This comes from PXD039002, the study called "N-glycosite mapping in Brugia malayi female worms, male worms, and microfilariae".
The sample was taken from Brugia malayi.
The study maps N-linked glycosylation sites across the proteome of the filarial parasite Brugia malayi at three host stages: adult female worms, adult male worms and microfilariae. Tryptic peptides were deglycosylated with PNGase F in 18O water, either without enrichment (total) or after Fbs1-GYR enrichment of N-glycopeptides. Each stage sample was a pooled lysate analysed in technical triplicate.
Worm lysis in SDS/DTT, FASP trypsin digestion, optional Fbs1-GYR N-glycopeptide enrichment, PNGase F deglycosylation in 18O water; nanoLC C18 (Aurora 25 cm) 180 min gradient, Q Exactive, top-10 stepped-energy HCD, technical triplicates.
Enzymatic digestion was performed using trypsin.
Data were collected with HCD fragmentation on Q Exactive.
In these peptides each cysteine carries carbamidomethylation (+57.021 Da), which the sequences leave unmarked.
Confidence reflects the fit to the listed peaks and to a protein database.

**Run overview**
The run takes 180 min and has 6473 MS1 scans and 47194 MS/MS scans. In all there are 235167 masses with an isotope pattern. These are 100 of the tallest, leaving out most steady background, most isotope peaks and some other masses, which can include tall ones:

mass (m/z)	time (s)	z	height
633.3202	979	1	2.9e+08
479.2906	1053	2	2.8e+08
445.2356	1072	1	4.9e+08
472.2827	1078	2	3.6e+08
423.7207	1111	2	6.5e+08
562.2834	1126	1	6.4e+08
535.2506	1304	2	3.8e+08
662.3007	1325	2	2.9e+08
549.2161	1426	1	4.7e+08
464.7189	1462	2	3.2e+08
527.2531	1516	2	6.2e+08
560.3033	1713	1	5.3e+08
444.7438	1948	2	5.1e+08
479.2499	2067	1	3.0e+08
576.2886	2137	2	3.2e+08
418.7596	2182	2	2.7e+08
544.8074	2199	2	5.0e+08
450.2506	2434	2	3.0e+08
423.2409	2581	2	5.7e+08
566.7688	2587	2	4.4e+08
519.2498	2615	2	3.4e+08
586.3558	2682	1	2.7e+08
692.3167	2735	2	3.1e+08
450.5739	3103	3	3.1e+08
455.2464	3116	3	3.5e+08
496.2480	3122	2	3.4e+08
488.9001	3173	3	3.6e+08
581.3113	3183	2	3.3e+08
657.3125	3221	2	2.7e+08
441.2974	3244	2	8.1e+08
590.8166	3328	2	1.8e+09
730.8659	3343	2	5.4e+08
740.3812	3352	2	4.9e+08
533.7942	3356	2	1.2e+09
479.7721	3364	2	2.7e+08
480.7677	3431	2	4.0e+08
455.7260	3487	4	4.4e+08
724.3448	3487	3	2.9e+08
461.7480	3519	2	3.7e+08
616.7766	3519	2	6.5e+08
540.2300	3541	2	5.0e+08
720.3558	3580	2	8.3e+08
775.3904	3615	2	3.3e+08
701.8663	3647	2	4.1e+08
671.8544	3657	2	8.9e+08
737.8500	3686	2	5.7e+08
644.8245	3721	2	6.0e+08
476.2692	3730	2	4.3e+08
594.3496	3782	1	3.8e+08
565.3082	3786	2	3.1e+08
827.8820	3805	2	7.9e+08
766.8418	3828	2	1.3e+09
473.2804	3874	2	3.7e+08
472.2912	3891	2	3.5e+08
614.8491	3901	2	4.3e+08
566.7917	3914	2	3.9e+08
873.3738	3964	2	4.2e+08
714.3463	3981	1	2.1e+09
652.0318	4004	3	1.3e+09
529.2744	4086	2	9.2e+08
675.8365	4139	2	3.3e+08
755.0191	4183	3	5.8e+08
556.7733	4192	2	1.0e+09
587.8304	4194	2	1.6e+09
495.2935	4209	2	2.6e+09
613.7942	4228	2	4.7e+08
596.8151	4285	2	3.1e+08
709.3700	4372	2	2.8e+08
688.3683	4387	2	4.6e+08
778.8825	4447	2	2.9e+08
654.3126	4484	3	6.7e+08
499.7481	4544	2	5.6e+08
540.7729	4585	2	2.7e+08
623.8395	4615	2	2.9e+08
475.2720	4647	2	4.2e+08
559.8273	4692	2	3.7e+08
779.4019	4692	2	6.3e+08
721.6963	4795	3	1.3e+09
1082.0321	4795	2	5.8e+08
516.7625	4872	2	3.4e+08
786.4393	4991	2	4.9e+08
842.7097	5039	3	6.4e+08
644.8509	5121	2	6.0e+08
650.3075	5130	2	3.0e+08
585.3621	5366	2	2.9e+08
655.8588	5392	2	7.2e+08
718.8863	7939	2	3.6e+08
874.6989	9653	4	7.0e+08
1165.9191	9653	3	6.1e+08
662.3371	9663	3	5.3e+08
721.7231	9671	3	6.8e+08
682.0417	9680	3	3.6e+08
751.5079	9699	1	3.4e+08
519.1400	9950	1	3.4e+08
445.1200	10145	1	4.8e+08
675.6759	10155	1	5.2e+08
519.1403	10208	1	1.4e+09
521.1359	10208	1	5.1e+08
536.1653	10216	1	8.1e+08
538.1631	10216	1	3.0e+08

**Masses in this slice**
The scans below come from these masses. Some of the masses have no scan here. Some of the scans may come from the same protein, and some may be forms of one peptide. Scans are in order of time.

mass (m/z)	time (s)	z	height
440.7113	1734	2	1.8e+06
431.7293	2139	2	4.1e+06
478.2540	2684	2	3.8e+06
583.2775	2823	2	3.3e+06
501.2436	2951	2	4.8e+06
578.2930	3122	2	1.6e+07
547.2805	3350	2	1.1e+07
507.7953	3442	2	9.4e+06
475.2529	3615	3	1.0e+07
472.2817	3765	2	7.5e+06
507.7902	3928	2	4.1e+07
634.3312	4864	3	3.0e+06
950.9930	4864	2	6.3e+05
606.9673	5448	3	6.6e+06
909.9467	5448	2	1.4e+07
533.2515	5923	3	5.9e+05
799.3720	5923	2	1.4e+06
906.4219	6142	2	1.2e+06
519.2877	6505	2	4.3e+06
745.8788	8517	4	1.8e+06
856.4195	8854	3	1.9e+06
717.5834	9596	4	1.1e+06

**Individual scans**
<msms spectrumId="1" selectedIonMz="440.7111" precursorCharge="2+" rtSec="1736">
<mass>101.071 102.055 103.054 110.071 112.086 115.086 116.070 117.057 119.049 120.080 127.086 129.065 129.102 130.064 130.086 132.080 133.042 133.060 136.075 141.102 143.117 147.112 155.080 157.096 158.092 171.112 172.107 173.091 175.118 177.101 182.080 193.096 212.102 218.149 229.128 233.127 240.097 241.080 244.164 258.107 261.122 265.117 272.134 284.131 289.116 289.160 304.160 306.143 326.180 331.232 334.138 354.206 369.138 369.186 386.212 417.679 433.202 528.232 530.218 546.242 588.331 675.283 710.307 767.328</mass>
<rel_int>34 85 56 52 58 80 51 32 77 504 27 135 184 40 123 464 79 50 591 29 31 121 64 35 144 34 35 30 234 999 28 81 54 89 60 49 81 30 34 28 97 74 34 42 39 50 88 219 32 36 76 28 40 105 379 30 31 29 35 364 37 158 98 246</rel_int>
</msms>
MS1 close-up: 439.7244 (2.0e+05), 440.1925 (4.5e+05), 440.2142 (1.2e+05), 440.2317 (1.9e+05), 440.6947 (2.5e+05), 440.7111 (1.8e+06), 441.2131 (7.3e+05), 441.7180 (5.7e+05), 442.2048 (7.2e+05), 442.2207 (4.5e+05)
Top candidate: LGYNEER
How sure: likely
From: Bm7103 (Bma-hrpf-2.1, A0A0I9N7L0), if the peptide is right
Matched peaks:
ion	m/z
imm. Y	136.075
y6	767.328
y1	175.118
y1-NH3	158.092
y5	710.307
y2	304.160
imm. E	102.055
y4-H2O++	265.117
imm. R-NH3	112.086
y4-NH3	530.218
b2	171.112
a2	143.117
y3	433.202

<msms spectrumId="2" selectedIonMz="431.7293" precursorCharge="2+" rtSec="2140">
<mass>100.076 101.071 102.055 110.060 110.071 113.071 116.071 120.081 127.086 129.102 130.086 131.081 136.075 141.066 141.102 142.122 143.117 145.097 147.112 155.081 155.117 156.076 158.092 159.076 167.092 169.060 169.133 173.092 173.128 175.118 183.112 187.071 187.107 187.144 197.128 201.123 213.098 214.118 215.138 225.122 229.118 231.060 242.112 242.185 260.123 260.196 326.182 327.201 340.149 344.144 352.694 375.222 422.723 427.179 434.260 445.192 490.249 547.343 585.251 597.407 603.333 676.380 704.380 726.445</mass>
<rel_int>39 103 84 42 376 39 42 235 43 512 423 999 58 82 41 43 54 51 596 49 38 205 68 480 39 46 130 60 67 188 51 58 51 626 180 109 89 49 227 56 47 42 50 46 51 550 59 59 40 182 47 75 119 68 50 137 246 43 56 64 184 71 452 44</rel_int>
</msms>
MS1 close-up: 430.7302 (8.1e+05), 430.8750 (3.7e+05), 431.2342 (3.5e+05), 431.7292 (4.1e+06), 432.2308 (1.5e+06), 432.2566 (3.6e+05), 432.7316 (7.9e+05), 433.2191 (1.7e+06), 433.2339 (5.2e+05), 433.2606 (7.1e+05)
Top candidate: SATIDDIK
How sure: near certain
From: Bm7103 (Bma-hrpf-2.1, A0A0I9N7L0)
Matched peaks:
ion	m/z
a2	131.081
TI-CO internal	187.144
y1	147.112
y2	260.196
y1-H2O	129.102
b2	159.076
y6	704.380
y1-NH3	130.086
y4	490.249
TI internal	215.138
y5	603.333
IDD internal	344.144
TI-H2O internal	197.128
TIDD internal	445.192
precursor-H2O++	422.723
ID-CO internal	201.123
b2-H2O	141.066
y3	375.222
AT internal	173.092
b6-H2O	585.251
b3	260.123
AT-CO internal	145.097
b3-H2O	242.112
AT-H2O internal	155.081
y6++	352.694
ID internal	229.118
y2-H2O	242.185
DD internal	231.060

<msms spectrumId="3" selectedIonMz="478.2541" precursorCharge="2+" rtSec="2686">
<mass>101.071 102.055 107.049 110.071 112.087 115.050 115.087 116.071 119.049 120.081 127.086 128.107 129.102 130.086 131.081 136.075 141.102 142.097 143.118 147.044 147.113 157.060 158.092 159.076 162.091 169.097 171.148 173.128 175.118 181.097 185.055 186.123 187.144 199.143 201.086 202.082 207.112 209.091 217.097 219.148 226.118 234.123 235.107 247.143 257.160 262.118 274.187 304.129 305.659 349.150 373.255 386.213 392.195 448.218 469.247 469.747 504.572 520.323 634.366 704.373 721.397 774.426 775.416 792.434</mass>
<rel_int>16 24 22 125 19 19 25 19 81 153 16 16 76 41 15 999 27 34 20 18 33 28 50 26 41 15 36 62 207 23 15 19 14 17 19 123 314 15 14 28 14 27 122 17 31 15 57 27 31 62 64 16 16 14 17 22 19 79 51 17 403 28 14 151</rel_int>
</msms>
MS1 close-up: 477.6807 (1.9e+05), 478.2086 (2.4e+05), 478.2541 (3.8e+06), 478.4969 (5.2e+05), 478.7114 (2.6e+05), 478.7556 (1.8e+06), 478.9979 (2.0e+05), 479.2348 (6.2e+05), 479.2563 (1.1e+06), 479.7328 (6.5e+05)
Top candidate: YASNFVVR
How sure: near certain
From: Bm7103 (Bma-hrpf-2.1, A0A0I9N7L0)
Matched peaks:
ion	m/z
imm. Y	136.075
y6	721.397
a2	207.112
y1	175.118
imm. F	120.081
y7	792.434
SN internal	202.082
b2	235.107
y4	520.323
y3	373.255
SNF internal	349.150
y2	274.187
y5	634.366
y1-NH3	158.092
VV-CO internal	171.148
y2-NH3	257.160
y7-H2O	774.426
FV-CO internal	219.148
b3-H2O	304.129
NF-CO internal	234.123
AS internal	159.076
imm. R-NH3	112.087
FV internal	247.143
precursor-H2O++	469.247
y6-NH3	704.373
VV internal	199.143
AS-CO internal	131.081
NF internal	262.118
b2-H2O	217.097
SNFV internal	448.218

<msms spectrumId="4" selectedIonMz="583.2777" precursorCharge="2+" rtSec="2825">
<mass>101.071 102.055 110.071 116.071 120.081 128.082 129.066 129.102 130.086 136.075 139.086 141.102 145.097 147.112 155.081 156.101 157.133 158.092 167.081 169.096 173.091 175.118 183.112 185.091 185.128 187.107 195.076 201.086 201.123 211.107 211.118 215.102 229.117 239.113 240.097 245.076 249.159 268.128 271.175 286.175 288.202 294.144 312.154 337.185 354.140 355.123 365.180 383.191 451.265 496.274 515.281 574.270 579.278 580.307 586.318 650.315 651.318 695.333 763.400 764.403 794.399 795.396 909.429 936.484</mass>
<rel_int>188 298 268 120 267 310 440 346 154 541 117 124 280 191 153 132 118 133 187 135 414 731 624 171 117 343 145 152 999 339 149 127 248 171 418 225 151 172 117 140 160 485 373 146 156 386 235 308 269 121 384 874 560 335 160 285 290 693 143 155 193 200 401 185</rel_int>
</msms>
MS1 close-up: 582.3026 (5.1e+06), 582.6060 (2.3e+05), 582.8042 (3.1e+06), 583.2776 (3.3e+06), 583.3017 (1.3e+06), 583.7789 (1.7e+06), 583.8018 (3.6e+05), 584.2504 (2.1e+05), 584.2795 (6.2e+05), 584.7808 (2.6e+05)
Top candidate: QQDVDEYIR
How sure: near certain
From: Ubiquitin carboxyl-terminal hydrolase (Bma-usp-5, A0A4E9FFI6)
Matched peaks:
ion	m/z
precursor-H2O++	574.270
y1	175.118
y5	695.333
imm. Y	136.075
b2-NH3	240.097
y7	909.429
b3-NH3	355.123
y4	580.307
imm. E	102.055
y3	451.265
y6 isotope	795.396
y6	794.399
a1	101.071
b2-H2O	239.113
y2	288.202
b3-H2O	354.140
y1-NH3	158.092
y2-NH3	271.175

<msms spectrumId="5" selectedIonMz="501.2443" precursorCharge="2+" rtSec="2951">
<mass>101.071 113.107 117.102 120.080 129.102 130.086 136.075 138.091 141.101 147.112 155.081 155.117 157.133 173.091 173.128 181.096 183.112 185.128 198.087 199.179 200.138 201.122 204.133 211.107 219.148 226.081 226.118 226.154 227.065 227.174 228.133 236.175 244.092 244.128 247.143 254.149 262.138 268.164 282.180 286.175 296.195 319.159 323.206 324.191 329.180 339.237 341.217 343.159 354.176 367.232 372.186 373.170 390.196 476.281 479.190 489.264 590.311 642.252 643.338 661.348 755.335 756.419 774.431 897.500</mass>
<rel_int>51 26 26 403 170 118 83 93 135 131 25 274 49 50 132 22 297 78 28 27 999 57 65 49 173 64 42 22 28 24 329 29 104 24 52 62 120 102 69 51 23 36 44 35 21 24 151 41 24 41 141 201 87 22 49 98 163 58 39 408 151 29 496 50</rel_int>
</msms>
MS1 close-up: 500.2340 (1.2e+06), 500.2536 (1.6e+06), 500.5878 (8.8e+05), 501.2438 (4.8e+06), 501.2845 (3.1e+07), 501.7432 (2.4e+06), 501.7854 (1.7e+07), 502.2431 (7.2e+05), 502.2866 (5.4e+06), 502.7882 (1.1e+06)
Top candidate: FVIYCDGK
How sure: very likely
From: Galectin (Bma-lec-3, A0A4E9FEV9)
Matched peaks:
ion	m/z
imm. F	120.080
a2	219.148
y1-H2O	129.102
y6	755.335
y1	147.112
y1-NH3	130.086
imm. Y	136.075
y2	204.133
y5	642.252
b2	247.143
y4	479.190
y3	319.159
Looks chimeric with: NLLATVQDK [z=2] - b2 228.133, y2 262.138, b3 341.217, y3 390.196, y4 489.264, y5 590.311, y6 661.348, y7 774.431

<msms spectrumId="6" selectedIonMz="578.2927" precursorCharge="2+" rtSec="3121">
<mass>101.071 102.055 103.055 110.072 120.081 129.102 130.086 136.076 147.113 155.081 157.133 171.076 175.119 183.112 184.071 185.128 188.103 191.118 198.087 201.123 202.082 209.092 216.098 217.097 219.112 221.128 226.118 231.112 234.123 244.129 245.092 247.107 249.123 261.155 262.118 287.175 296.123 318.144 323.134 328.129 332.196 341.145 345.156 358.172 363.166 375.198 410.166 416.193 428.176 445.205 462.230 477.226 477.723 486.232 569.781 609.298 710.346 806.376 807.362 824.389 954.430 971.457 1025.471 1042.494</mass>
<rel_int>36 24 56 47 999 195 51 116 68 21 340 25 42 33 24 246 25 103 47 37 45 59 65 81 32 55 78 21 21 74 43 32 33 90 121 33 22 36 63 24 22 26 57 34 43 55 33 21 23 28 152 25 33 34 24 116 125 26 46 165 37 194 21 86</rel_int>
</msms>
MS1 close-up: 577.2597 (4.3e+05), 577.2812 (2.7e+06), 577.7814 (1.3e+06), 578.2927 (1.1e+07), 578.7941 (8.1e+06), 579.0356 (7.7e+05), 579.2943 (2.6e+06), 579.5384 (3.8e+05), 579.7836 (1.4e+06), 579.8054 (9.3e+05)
Top candidate: IAFNTFSNNK
How sure: near certain
From: Galectin (Bma-lec-3, A0A4E9FEV9)
Matched peaks:
ion	m/z
imm. F	120.081
a2	157.133
b2	185.128
y1-H2O	129.102
y8	971.457
y7	824.389
y4	462.230
y6	710.346
FN internal	262.118
y5	609.298
AF-CO internal	191.118
y2	261.155
y9	1042.494
y2-NH3	244.129
y1	147.113
NT internal	216.098
FNT-H2O internal	345.156
TF-CO internal	221.128
y3	375.198
y1-NH3	130.086
NT-H2O internal	198.087
y7-NH3	807.362
SN internal	202.082
FNT internal	363.166
y8-NH3	954.430
y3-NH3	358.172
y8++	486.232
y8-NH3++	477.723
TF internal	249.123
AF internal	219.112
y4-NH3	445.205
y7-H2O	806.376
NT-CO internal	188.103
y8-H2O++	477.226
SN-H2O internal	184.071
precursor-NH3++	569.781
b3	332.196
FN-CO internal	234.123
y9-NH3	1025.471
TF-H2O internal	231.112

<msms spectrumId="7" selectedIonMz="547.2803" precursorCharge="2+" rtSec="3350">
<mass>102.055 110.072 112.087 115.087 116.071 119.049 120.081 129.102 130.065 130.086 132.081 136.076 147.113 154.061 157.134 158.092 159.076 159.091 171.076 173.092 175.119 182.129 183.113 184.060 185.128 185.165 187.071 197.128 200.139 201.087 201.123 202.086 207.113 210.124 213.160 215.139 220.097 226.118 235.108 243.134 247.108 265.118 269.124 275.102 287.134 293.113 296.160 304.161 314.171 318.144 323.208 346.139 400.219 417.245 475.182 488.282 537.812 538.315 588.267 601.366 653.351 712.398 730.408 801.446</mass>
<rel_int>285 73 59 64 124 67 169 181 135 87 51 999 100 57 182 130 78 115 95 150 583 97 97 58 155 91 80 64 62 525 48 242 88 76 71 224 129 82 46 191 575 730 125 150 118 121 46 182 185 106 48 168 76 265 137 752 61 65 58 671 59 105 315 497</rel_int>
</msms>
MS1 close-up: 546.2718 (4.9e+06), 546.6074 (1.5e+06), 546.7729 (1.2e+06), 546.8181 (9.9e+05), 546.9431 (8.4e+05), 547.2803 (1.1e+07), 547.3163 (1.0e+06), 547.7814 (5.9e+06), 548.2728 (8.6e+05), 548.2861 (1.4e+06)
Top candidate: EYAELALER
How sure: near certain
From: Bm7103 (Bma-hrpf-2.1, A0A0I9N7L0)
Matched peaks:
ion	m/z
imm. Y	136.076
y4	488.282
a2	265.118
y5	601.366
y1	175.119
AE internal	201.087
y7	801.446
y6	730.408
a1	102.055
y3	417.245
EL-CO internal	215.139
EL internal	243.134
AEL internal	314.171
y2	304.161
LA-CO internal	157.134
b3-H2O	346.139
LA internal	185.128
AE-CO internal	173.092
b2-H2O	275.102
b4-H2O	475.182
y1-NH3	158.092
b2	293.113
y2-NH3	287.134
y6-H2O	712.398
YA-CO internal	207.113
y3-NH3	400.219
imm. R-NH3	112.087
b5-H2O	588.267
YA internal	235.108
AEL-H2O internal	296.160

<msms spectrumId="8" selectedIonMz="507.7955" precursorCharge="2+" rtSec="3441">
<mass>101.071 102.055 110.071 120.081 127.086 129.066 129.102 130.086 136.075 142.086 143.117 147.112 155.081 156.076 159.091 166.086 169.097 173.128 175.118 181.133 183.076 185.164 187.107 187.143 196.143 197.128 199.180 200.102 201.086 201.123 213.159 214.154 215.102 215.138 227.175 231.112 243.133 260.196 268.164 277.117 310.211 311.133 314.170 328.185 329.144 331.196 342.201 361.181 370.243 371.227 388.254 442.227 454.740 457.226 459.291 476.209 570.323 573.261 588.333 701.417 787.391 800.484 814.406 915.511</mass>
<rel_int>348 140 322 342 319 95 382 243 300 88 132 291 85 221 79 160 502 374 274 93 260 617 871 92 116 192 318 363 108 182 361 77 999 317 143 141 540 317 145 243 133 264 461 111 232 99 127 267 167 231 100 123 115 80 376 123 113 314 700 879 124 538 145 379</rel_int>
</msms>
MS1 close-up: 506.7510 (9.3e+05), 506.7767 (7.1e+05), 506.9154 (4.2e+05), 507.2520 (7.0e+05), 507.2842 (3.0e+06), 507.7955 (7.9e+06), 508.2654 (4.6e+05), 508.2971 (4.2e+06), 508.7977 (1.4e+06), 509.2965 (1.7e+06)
Top candidate: VDVLEAQLK
How sure: near certain
From: BMA-LST-3, isoform c (Bma-lst-3, A0A1U7F2L8)
Matched peaks:
ion	m/z
b2	215.102
y6	701.417
a2	187.107
y5	588.333
y7	800.484
b3	314.170
y1-H2O	129.102
y8	915.511
y4	459.291
imm. Q	101.071
y2	260.196
y1	147.112
EAQ-H2O internal	311.133
y1-NH3	130.086
EAQ internal	329.144
y3-NH3	371.227
y3-H2O	370.243
imm. E	102.055
VLE internal	342.201
LEAQ internal	442.227
y5-H2O	570.323
DVL internal	328.185
y3	388.254
DVLE internal	457.226

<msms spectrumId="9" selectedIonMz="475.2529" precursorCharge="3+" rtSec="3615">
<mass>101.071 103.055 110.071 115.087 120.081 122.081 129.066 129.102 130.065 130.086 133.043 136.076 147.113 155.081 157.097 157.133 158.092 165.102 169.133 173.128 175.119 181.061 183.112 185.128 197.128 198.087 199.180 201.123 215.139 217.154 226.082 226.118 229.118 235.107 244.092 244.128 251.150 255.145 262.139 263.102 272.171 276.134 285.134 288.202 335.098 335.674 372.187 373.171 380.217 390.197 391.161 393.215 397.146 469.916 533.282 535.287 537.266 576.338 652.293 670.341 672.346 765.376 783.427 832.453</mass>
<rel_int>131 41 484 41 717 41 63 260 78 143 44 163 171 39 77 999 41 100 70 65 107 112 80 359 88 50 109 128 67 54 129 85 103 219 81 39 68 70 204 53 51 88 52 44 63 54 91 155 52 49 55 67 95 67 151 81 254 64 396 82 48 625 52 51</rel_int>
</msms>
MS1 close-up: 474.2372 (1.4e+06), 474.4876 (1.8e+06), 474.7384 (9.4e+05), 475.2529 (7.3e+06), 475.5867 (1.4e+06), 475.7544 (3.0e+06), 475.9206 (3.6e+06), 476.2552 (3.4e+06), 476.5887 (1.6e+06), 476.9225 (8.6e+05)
Top candidate: QNGDIILHFNPR
How sure: very likely
From: Galectin (Bma-lec-3, A0A4E9FEV9)
Matched peaks:
ion	m/z
imm. F	120.081
imm. H	110.071
y4	533.282
a1	101.071
b2-NH3	226.082
y1	175.119
b4-H2O	397.146
y5	670.341
y2-NH3	255.145
y5++	335.674
y6	783.427
y2	272.171
y1-NH3	158.092

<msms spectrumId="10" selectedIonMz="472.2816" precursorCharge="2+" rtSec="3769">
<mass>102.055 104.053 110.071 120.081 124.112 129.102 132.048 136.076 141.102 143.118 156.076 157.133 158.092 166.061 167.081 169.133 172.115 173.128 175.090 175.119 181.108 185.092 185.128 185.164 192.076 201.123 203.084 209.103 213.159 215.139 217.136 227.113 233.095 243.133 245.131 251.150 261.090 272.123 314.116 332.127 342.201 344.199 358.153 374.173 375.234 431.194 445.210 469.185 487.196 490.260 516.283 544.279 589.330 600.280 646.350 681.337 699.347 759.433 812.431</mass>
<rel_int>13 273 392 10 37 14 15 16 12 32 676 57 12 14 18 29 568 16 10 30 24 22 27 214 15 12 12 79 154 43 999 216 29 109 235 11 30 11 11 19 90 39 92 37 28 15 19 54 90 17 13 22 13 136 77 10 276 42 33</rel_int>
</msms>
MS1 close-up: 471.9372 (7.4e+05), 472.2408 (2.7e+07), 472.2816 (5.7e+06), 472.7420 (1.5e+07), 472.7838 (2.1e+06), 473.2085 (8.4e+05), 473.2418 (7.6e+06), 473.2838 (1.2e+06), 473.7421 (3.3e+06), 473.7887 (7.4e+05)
Top candidate: ALIGVDLSR
How sure: very likely
From: BMA-LST-3, isoform c (Bma-lst-3, A0A1U7F2L8)
Matched peaks:
ion	m/z
y6	646.350
a2	157.133
y7	759.433
y1	175.119
y3	375.234
b2	185.128
y4	490.260
y5	589.330
y1-NH3	158.092

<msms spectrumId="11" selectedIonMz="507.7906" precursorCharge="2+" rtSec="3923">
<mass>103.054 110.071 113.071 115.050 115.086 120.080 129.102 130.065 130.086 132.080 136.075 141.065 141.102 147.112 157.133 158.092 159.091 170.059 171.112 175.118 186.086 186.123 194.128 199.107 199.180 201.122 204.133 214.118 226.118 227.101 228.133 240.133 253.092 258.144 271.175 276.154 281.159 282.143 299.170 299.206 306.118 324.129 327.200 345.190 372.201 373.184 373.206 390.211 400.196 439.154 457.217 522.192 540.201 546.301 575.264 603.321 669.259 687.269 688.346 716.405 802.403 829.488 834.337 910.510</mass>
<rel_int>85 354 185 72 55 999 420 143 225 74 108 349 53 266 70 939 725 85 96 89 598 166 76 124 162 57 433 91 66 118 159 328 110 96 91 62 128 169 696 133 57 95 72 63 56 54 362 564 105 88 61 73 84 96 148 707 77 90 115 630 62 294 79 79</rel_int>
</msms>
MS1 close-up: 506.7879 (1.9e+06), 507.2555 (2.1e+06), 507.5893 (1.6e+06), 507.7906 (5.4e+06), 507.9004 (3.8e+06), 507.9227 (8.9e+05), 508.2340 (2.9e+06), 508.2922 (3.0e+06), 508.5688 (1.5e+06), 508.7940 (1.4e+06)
Top candidate: NALIGGVWGK
How sure: near certain
From: Galectin (Bma-lec-3, A0A4E9FEV9)
Matched peaks:
ion	m/z
a2	158.092
imm. W	159.091
y6	603.321
b3	299.170
y7	716.405
b2	186.086
y3	390.211
y2	204.133
y1-H2O	129.102
y8	829.488
y1	147.112
y1-NH3	130.086
b3-NH3	282.143
y2-H2O	186.123
IGG internal	228.133
b3-H2O	281.159
GGVW internal	400.196
IG internal	171.112
y5	546.301
a3	271.175
GGV internal	214.118
GG internal	115.050
IGGV internal	327.200
y3-H2O	372.201
y3-NH3	373.184

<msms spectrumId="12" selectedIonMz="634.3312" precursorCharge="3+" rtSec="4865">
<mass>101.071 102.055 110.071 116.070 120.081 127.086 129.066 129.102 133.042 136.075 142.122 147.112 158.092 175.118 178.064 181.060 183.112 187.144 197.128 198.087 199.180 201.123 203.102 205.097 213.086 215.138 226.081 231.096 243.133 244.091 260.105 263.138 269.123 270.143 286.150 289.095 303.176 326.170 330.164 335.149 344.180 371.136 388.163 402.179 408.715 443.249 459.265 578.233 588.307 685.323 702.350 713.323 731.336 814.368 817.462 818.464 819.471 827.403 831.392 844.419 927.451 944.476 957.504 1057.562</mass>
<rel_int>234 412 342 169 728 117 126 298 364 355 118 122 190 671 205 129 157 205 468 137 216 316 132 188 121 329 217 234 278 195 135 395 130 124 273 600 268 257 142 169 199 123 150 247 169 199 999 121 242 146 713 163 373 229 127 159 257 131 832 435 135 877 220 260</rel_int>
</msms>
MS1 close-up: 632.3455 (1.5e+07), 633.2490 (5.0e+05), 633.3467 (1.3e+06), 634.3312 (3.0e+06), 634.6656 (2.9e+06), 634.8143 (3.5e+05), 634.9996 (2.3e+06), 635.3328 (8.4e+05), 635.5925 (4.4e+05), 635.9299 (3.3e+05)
Top candidate: LTEVCQIIIENEGVQR
How sure: near certain
From: Ubiquitin carboxyl-terminal hydrolase (Bma-usp-5, A0A4E9FFI6)
Matched peaks:
ion	m/z
y4	459.265
y8	944.476
y7	831.392
y6	702.350
y1	175.118
CQ internal	289.095
b2-H2O	197.128
b7	844.419
imm. E	102.055
b6	731.336
imm. C(cam)	133.042
b2	215.138
IE internal	243.133
y2-NH3	286.150
y2	303.176
y9	1057.562
b3-H2O	326.170
CQI internal	402.179
y5	588.307
imm. Q	101.071
TE internal	231.096
y7-NH3	814.368
b8	957.504
EN-H2O internal	226.081
a2	187.144
b3	344.180
b4	443.249
EN internal	244.091
y1-NH3	158.092
b6-H2O	713.323
VCQ internal	388.163
y6-NH3	685.323
TEV internal	330.164
y8-NH3	927.451
VC internal	260.105
TE-CO internal	203.102
TE-H2O internal	213.086

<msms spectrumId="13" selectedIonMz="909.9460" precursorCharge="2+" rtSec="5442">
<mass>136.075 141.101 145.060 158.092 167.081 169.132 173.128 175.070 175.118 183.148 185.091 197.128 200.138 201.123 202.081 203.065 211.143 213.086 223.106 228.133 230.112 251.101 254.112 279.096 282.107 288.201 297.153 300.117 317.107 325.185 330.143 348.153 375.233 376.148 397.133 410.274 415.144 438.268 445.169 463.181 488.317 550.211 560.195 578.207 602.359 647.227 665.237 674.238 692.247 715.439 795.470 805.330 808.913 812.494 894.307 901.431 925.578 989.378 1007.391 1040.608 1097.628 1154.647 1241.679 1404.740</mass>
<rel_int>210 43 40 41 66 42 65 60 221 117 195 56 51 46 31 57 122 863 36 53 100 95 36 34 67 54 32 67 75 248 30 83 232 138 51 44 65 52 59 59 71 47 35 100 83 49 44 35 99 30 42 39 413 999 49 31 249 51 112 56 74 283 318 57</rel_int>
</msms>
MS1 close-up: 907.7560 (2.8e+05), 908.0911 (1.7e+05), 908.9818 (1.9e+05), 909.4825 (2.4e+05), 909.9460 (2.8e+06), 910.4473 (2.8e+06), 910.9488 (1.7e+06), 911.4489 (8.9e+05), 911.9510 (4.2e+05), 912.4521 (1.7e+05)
Top candidate: DSPDYSGGDIPLNISIR
How sure: near certain
From: Galectin (Bma-lec-3, A0A4E9FEV9)
Matched peaks:
ion	m/z
y7	812.494
PD internal	213.086
y15++	808.913
y12	1241.679
y11	1154.647
y8	925.578
PLN internal	325.185
y3	375.233
y1	175.118
imm. Y	136.075
SP internal	185.091
PDY internal	376.148
IP internal	211.143
IP-CO internal	183.148
b10	1007.391
b5	578.207
YS internal	251.101
y5	602.359
SGGD internal	317.107
y10	1097.628
y4	488.317
b3-H2O	282.107
b3	300.117
SP-H2O internal	167.081
IS-CO internal	173.128
b4	415.144
a2	175.070
SPDY internal	463.181
y13	1404.740
b2	203.065
y9	1040.608
y2	288.201
LN internal	228.133
IPLN internal	438.268
b4-H2O	397.133
b10-H2O	989.378
LN-CO internal	200.138
b9	894.307
b6-H2O	647.227
a5	550.211
IS internal	201.123
b6	665.237
y7-NH3	795.470
y1-NH3	158.092
SG internal	145.060
YS-CO internal	223.106
b5-H2O	560.195
DY internal	279.096
SGG internal	202.081
precursor-NH3++	901.431
y6	715.439

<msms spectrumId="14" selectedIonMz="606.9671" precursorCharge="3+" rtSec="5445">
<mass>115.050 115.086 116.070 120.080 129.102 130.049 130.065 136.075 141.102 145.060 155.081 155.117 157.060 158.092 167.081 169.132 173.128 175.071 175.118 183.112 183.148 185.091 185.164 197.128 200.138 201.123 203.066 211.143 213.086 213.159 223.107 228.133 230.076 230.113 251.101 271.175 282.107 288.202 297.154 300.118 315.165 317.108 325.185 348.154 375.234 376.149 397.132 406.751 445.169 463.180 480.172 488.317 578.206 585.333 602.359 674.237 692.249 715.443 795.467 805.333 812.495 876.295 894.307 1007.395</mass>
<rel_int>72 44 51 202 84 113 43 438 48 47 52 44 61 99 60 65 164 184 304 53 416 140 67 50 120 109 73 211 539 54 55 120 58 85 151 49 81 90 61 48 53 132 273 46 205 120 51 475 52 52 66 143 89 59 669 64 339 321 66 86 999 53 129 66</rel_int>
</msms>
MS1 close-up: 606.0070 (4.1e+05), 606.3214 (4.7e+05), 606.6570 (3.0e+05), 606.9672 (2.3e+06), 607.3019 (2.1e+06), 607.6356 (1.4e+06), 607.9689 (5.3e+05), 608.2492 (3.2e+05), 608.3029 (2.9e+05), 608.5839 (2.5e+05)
The same neutral mass as scan 13, at another charge and at about the same time. The peaks in common include scan 13's b10, y1, y2, y3, y4, y5, y6 and y7.
Top candidate: DSPDYSGGDIPLNISIR
How sure: near certain
From: Galectin (Bma-lec-3, A0A4E9FEV9)
Matched peaks:
ion	m/z
y7	812.495
y5	602.359
PD internal	213.086
y7++	406.751
imm. Y	136.075
IP-CO internal	183.148
y6	715.443
y1	175.118
PLN internal	325.185
IP internal	211.143
y3	375.234
a2	175.071
IS-CO internal	173.128
YS internal	251.101
y4	488.317
SP internal	185.091
SGGD internal	317.108
b9	894.307
LN-CO internal	200.138
PDY internal	376.149
LN internal	228.133
IS internal	201.123
y1-NH3	158.092
y2	288.202
b5	578.206
b3-H2O	282.107
b2	203.066
GG internal	115.050
y7-NH3	795.467
b10	1007.395
NIS-H2O internal	297.154
SP-H2O internal	167.081
y5-NH3	585.333
GGD internal	230.076
YS-CO internal	223.107
IS-H2O internal	183.112
NIS internal	315.165
b9-H2O	876.295
SPDY internal	463.180
b4-H2O	397.132
y2-NH3	271.175
b3	300.118
SG internal	145.060

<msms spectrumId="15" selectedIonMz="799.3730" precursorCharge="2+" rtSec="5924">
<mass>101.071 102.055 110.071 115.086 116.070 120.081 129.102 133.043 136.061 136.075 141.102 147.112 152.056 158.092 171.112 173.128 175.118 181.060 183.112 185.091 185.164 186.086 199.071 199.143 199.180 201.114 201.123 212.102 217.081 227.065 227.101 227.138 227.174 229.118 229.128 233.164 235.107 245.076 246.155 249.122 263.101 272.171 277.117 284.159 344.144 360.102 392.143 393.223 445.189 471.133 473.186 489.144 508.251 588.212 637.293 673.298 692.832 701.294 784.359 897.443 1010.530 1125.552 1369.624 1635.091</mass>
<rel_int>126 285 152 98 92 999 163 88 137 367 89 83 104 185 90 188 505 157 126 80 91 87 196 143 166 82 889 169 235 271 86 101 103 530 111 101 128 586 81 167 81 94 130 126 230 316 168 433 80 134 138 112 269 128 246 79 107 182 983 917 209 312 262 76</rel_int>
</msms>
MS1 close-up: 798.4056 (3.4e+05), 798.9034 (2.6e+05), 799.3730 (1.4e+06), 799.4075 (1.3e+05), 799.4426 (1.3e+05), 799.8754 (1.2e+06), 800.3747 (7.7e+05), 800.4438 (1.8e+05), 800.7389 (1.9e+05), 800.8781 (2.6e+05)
Top candidate: VEDEDIIFEDFAR
How sure: near certain
From: BMA-ARR-1, isoform c (Bma-arr-1, A0A0J9XU58)
Matched peaks:
ion	m/z
imm. F	120.081
y6	784.359
y7	897.443
a2	201.123
ED internal	245.076
b2	229.118
y1	175.118
y3	393.223
DED internal	360.102
y9	1125.552
imm. E	102.055
ED-H2O internal	227.065
y4	508.251
y11	1369.624
y5	637.293
ED-CO internal	217.081
b3	344.144
y8	1010.530
y1-NH3	158.092
b6	701.294
FED internal	392.143
FE-CO internal	249.122
II-CO internal	199.180
b4	473.186
FE internal	277.117
b5	588.212
DF-CO internal	235.107
EDED internal	489.144
y2-NH3	229.128
II internal	227.174
DF internal	263.101
y2	246.155
a4	445.189
a6	673.298

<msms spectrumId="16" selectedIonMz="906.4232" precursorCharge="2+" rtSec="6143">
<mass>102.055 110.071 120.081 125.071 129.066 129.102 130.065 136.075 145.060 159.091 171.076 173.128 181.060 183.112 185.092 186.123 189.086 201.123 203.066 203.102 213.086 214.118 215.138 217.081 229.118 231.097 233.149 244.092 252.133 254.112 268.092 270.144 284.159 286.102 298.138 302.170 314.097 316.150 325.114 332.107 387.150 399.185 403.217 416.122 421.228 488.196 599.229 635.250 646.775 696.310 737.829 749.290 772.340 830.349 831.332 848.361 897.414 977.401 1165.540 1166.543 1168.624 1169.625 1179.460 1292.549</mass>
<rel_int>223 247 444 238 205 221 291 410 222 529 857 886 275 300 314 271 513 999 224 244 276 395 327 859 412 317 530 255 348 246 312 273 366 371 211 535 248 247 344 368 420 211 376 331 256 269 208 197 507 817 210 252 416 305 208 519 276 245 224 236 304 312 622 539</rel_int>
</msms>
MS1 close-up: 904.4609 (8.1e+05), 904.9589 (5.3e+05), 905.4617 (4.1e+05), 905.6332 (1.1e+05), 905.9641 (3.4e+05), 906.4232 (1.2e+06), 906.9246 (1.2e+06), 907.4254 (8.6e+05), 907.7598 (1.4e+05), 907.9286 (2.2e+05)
Top candidate: TDSTTENVESDIVTSLT
How sure: near certain
From: BMA-LST-3, isoform c (Bma-lst-3, A0A1U7F2L8)
Matched peaks:
ion	m/z
b2	217.081
b11	1179.460
b12	1292.549
y3-H2O	302.170
y2	233.149
b8	848.361
a2	189.086
b4-H2O	387.150
y4-H2O	403.217
b3-H2O	286.102
ESD internal	332.107
y2-H2O	215.138
b8-H2O	830.349
precursor-H2O++	897.414
b5-H2O	488.196
y4	421.228
b7	749.290
ESD-H2O internal	314.097
VES internal	316.150
b9	977.401
y1-H2O	102.055
VES-H2O internal	298.138
b8-NH3	831.332
b6	635.250

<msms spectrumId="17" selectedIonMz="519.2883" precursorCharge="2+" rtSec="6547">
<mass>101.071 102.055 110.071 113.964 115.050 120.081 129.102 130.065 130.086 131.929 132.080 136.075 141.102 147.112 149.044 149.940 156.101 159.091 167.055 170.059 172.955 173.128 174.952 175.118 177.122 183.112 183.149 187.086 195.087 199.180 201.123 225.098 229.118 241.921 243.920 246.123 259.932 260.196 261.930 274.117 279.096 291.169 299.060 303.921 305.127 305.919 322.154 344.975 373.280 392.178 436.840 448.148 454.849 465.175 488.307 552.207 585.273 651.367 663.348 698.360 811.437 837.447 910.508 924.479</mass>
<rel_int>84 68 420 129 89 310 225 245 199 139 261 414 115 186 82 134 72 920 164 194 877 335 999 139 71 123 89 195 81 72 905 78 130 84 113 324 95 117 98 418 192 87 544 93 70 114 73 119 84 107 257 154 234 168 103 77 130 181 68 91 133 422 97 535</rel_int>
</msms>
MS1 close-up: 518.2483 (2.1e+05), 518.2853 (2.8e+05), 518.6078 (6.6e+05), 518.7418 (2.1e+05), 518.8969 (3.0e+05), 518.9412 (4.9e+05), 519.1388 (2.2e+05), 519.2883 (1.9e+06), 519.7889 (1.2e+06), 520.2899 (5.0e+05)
Top candidate: unknown

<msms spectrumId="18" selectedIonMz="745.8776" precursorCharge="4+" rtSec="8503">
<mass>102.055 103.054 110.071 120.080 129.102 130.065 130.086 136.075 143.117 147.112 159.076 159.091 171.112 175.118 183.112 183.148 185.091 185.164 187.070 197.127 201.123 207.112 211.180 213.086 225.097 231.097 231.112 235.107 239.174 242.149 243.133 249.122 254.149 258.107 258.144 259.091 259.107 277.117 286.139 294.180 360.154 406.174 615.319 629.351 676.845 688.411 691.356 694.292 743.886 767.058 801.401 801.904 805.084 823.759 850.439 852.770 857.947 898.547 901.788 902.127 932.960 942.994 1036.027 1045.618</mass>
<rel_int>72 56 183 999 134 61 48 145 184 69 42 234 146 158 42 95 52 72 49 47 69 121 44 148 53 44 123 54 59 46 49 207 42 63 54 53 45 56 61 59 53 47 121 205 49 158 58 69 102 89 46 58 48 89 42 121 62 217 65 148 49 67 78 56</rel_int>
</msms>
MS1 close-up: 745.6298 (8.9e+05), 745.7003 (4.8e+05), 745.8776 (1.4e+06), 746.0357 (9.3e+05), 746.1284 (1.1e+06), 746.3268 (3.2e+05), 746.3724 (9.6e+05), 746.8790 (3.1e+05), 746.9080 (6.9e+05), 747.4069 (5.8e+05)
Top candidate: EFFSGLEVADAVIDKEPGGRPSGEAFVR picked at isotope +1
How sure: very likely
From: Bm7103 (Bma-hrpf-2.1, A0A0I9N7L0)
Matched peaks:
ion	m/z
imm. F	120.080
a2	249.122
y1	175.118
y26+++ isotope	902.127
y12++	615.319
y25+++	852.770
y14++	743.886
y24+++	823.759
y22+++	767.058
y20++	1036.027
a1	102.055
y18++	942.994
y26+++	901.788
ADA internal	258.107
y16++	857.947
VAD internal	286.139
y15++ isotope	801.904
b2	277.117
SGL internal	258.144
b3-H2O	406.174
y15++	801.401
b2-H2O	259.107

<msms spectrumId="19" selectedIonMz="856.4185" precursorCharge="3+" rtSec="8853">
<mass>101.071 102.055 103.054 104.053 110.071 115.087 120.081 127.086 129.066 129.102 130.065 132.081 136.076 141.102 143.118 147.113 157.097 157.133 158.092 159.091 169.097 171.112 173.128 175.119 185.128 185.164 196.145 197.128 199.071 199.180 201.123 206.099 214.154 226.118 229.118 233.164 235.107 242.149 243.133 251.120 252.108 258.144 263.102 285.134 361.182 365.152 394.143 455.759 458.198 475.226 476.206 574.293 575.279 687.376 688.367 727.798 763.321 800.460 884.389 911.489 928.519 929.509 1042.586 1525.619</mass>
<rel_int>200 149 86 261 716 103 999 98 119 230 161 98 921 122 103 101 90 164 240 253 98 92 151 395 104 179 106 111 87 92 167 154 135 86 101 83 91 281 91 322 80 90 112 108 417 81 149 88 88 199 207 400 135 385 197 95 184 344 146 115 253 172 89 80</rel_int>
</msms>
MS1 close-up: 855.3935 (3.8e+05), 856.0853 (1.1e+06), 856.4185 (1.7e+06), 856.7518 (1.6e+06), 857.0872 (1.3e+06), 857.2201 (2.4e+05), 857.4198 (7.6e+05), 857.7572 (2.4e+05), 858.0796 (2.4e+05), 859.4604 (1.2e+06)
Top candidate: MFDLQFHNEEYAIQILVNGER picked at isotope +1
How sure: very likely
Next best: MFDLQFHNEEYAIQ(+0.98)ILVNGER - long shot
From: Galectin (Bma-lec-3, A0A4E9FEV9)
Matched peaks (top candidate):
ion	m/z
imm. F	120.081
imm. Y	136.076
imm. H	110.071
y3	361.182
y5	574.293
y1	175.119
y6	687.376
y7	800.460
a2	251.120
LQ internal	242.149
imm. M	104.053
y8	928.519
y1-NH3	158.092
imm. Q	101.071
y4	475.226
b12++	763.321
DL-CO internal	201.123
AI-CO internal	157.133
imm. E	102.055
b3	394.143
LQ-CO internal	214.154
y8-NH3	911.489
FD internal	263.102
FH internal	285.134
AI internal	185.128
DL internal	229.118
b11++	727.798
YA internal	235.107
y4-NH3	458.198
y8-H2O++	455.759
HN internal	252.108

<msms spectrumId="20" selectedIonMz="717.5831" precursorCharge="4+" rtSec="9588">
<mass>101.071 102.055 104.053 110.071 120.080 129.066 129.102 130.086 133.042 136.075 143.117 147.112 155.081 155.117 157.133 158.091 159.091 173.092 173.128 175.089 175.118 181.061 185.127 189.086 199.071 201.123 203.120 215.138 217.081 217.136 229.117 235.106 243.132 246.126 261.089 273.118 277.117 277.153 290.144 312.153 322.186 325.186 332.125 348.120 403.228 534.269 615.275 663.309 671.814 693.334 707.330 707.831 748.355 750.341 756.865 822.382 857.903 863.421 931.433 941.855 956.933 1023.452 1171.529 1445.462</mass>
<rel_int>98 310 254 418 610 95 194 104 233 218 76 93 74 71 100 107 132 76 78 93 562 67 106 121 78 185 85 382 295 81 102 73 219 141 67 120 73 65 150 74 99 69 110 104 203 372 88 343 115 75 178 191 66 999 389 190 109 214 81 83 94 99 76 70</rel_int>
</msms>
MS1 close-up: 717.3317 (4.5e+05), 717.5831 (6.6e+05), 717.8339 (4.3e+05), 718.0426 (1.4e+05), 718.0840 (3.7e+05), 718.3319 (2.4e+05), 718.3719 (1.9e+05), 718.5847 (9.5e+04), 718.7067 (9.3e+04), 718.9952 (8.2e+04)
Top candidate: IEDNKEHSFELAVMAECISEMLDR picked at isotope +1
How sure: near certain
From: BMA-LST-3, isoform c (Bma-lst-3, A0A1U7F2L8)
Matched peaks:
ion	m/z
y6	750.341
imm. F	120.080
y1	175.118
imm. H	110.071
b13++	756.865
a2	215.138
y4	534.269
y5	663.309
imm. E	102.055
SE internal	217.081
imm. M	104.053
imm. C(cam)	133.042
b2	243.132
y7	863.421
y3	403.228
b12++ isotope	707.831
b14++	822.382
IS internal	201.123
b12++	707.330
y2	290.144
SE-CO internal	189.086
y2-NH3	273.118
b11++	671.814
MAE internal	332.125
b15++	857.903
y1-NH3	158.091
LA internal	185.127
SEM internal	348.120
LD internal	229.117
LA-CO internal	157.133
y8	1023.452
b10++	615.275
SE-H2O internal	199.071
IS-CO internal	173.128
FE internal	277.117
SF internal	235.106
EM internal	261.089
b13-NH3++	748.355

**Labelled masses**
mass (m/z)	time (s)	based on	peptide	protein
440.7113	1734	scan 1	LGYNEER (uncertain)	Bma-hrpf-2.1, if the peptide is right
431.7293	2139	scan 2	SATIDDIK	Bma-hrpf-2.1
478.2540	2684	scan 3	YASNFVVR	Bma-hrpf-2.1
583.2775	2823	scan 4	QQDVDEYIR	Bma-usp-5
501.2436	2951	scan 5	FVIYCDGK	Bma-lec-3
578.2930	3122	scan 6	IAFNTFSNNK	Bma-lec-3
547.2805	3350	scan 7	EYAELALER	Bma-hrpf-2.1
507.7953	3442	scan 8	VDVLEAQLK	Bma-lst-3
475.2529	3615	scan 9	QNGDIILHFNPR	Bma-lec-3
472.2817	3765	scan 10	ALIGVDLSR	Bma-lst-3
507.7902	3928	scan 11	NALIGGVWGK	Bma-lec-3
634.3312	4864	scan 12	LTEVCQIIIENEGVQR	Bma-usp-5
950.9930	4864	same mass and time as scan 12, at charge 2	LTEVCQIIIENEGVQR	Bma-usp-5
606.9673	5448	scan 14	DSPDYSGGDIPLNISIR	Bma-lec-3
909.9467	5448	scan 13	DSPDYSGGDIPLNISIR	Bma-lec-3
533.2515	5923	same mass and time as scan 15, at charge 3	VEDEDIIFEDFAR	Bma-arr-1
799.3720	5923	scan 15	VEDEDIIFEDFAR	Bma-arr-1
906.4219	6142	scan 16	TDSTTENVESDIVTSLT	Bma-lst-3
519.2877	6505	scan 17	not assigned	-
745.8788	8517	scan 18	EFFSGLEVADAVIDKEPGGRPSGEAFVR picked at isotope +1	Bma-hrpf-2.1
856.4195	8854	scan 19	MFDLQFHNEEYAIQILVNGER picked at isotope +1	Bma-lec-3
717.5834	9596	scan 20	IEDNKEHSFELAVMAECISEMLDR picked at isotope +1	Bma-lst-3

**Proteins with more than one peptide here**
- Scans 2, 3, 7 and 18: 4 peptides of Bm7103 (Bma-hrpf-2.1, A0A0I9N7L0). These scans cover residues 85-92, 99-134 and 139-147 of its 401 residues. Scan 1 may belong here too.
- Scans 4 and 12: 2 peptides of Ubiquitin carboxyl-terminal hydrolase (Bma-usp-5, A0A4E9FFI6). These scans cover residues 148-163 and 430-438 of its 806 residues.
- Scans 5, 6, 9, 11, 13, 14 and 19: 6 peptides of Galectin (Bma-lec-3, A0A4E9FEV9). These scans cover residues 48-64, 70-79, 107-114, 188-199, 208-217 and 231-251 of its 281 residues.
- Scans 8, 10, 16 and 20: 4 peptides of BMA-LST-3, isoform c (Bma-lst-3, A0A1U7F2L8). These scans cover residues 493-501, 768-791, 1011-1019 and 1181-1197 of its 1267 residues.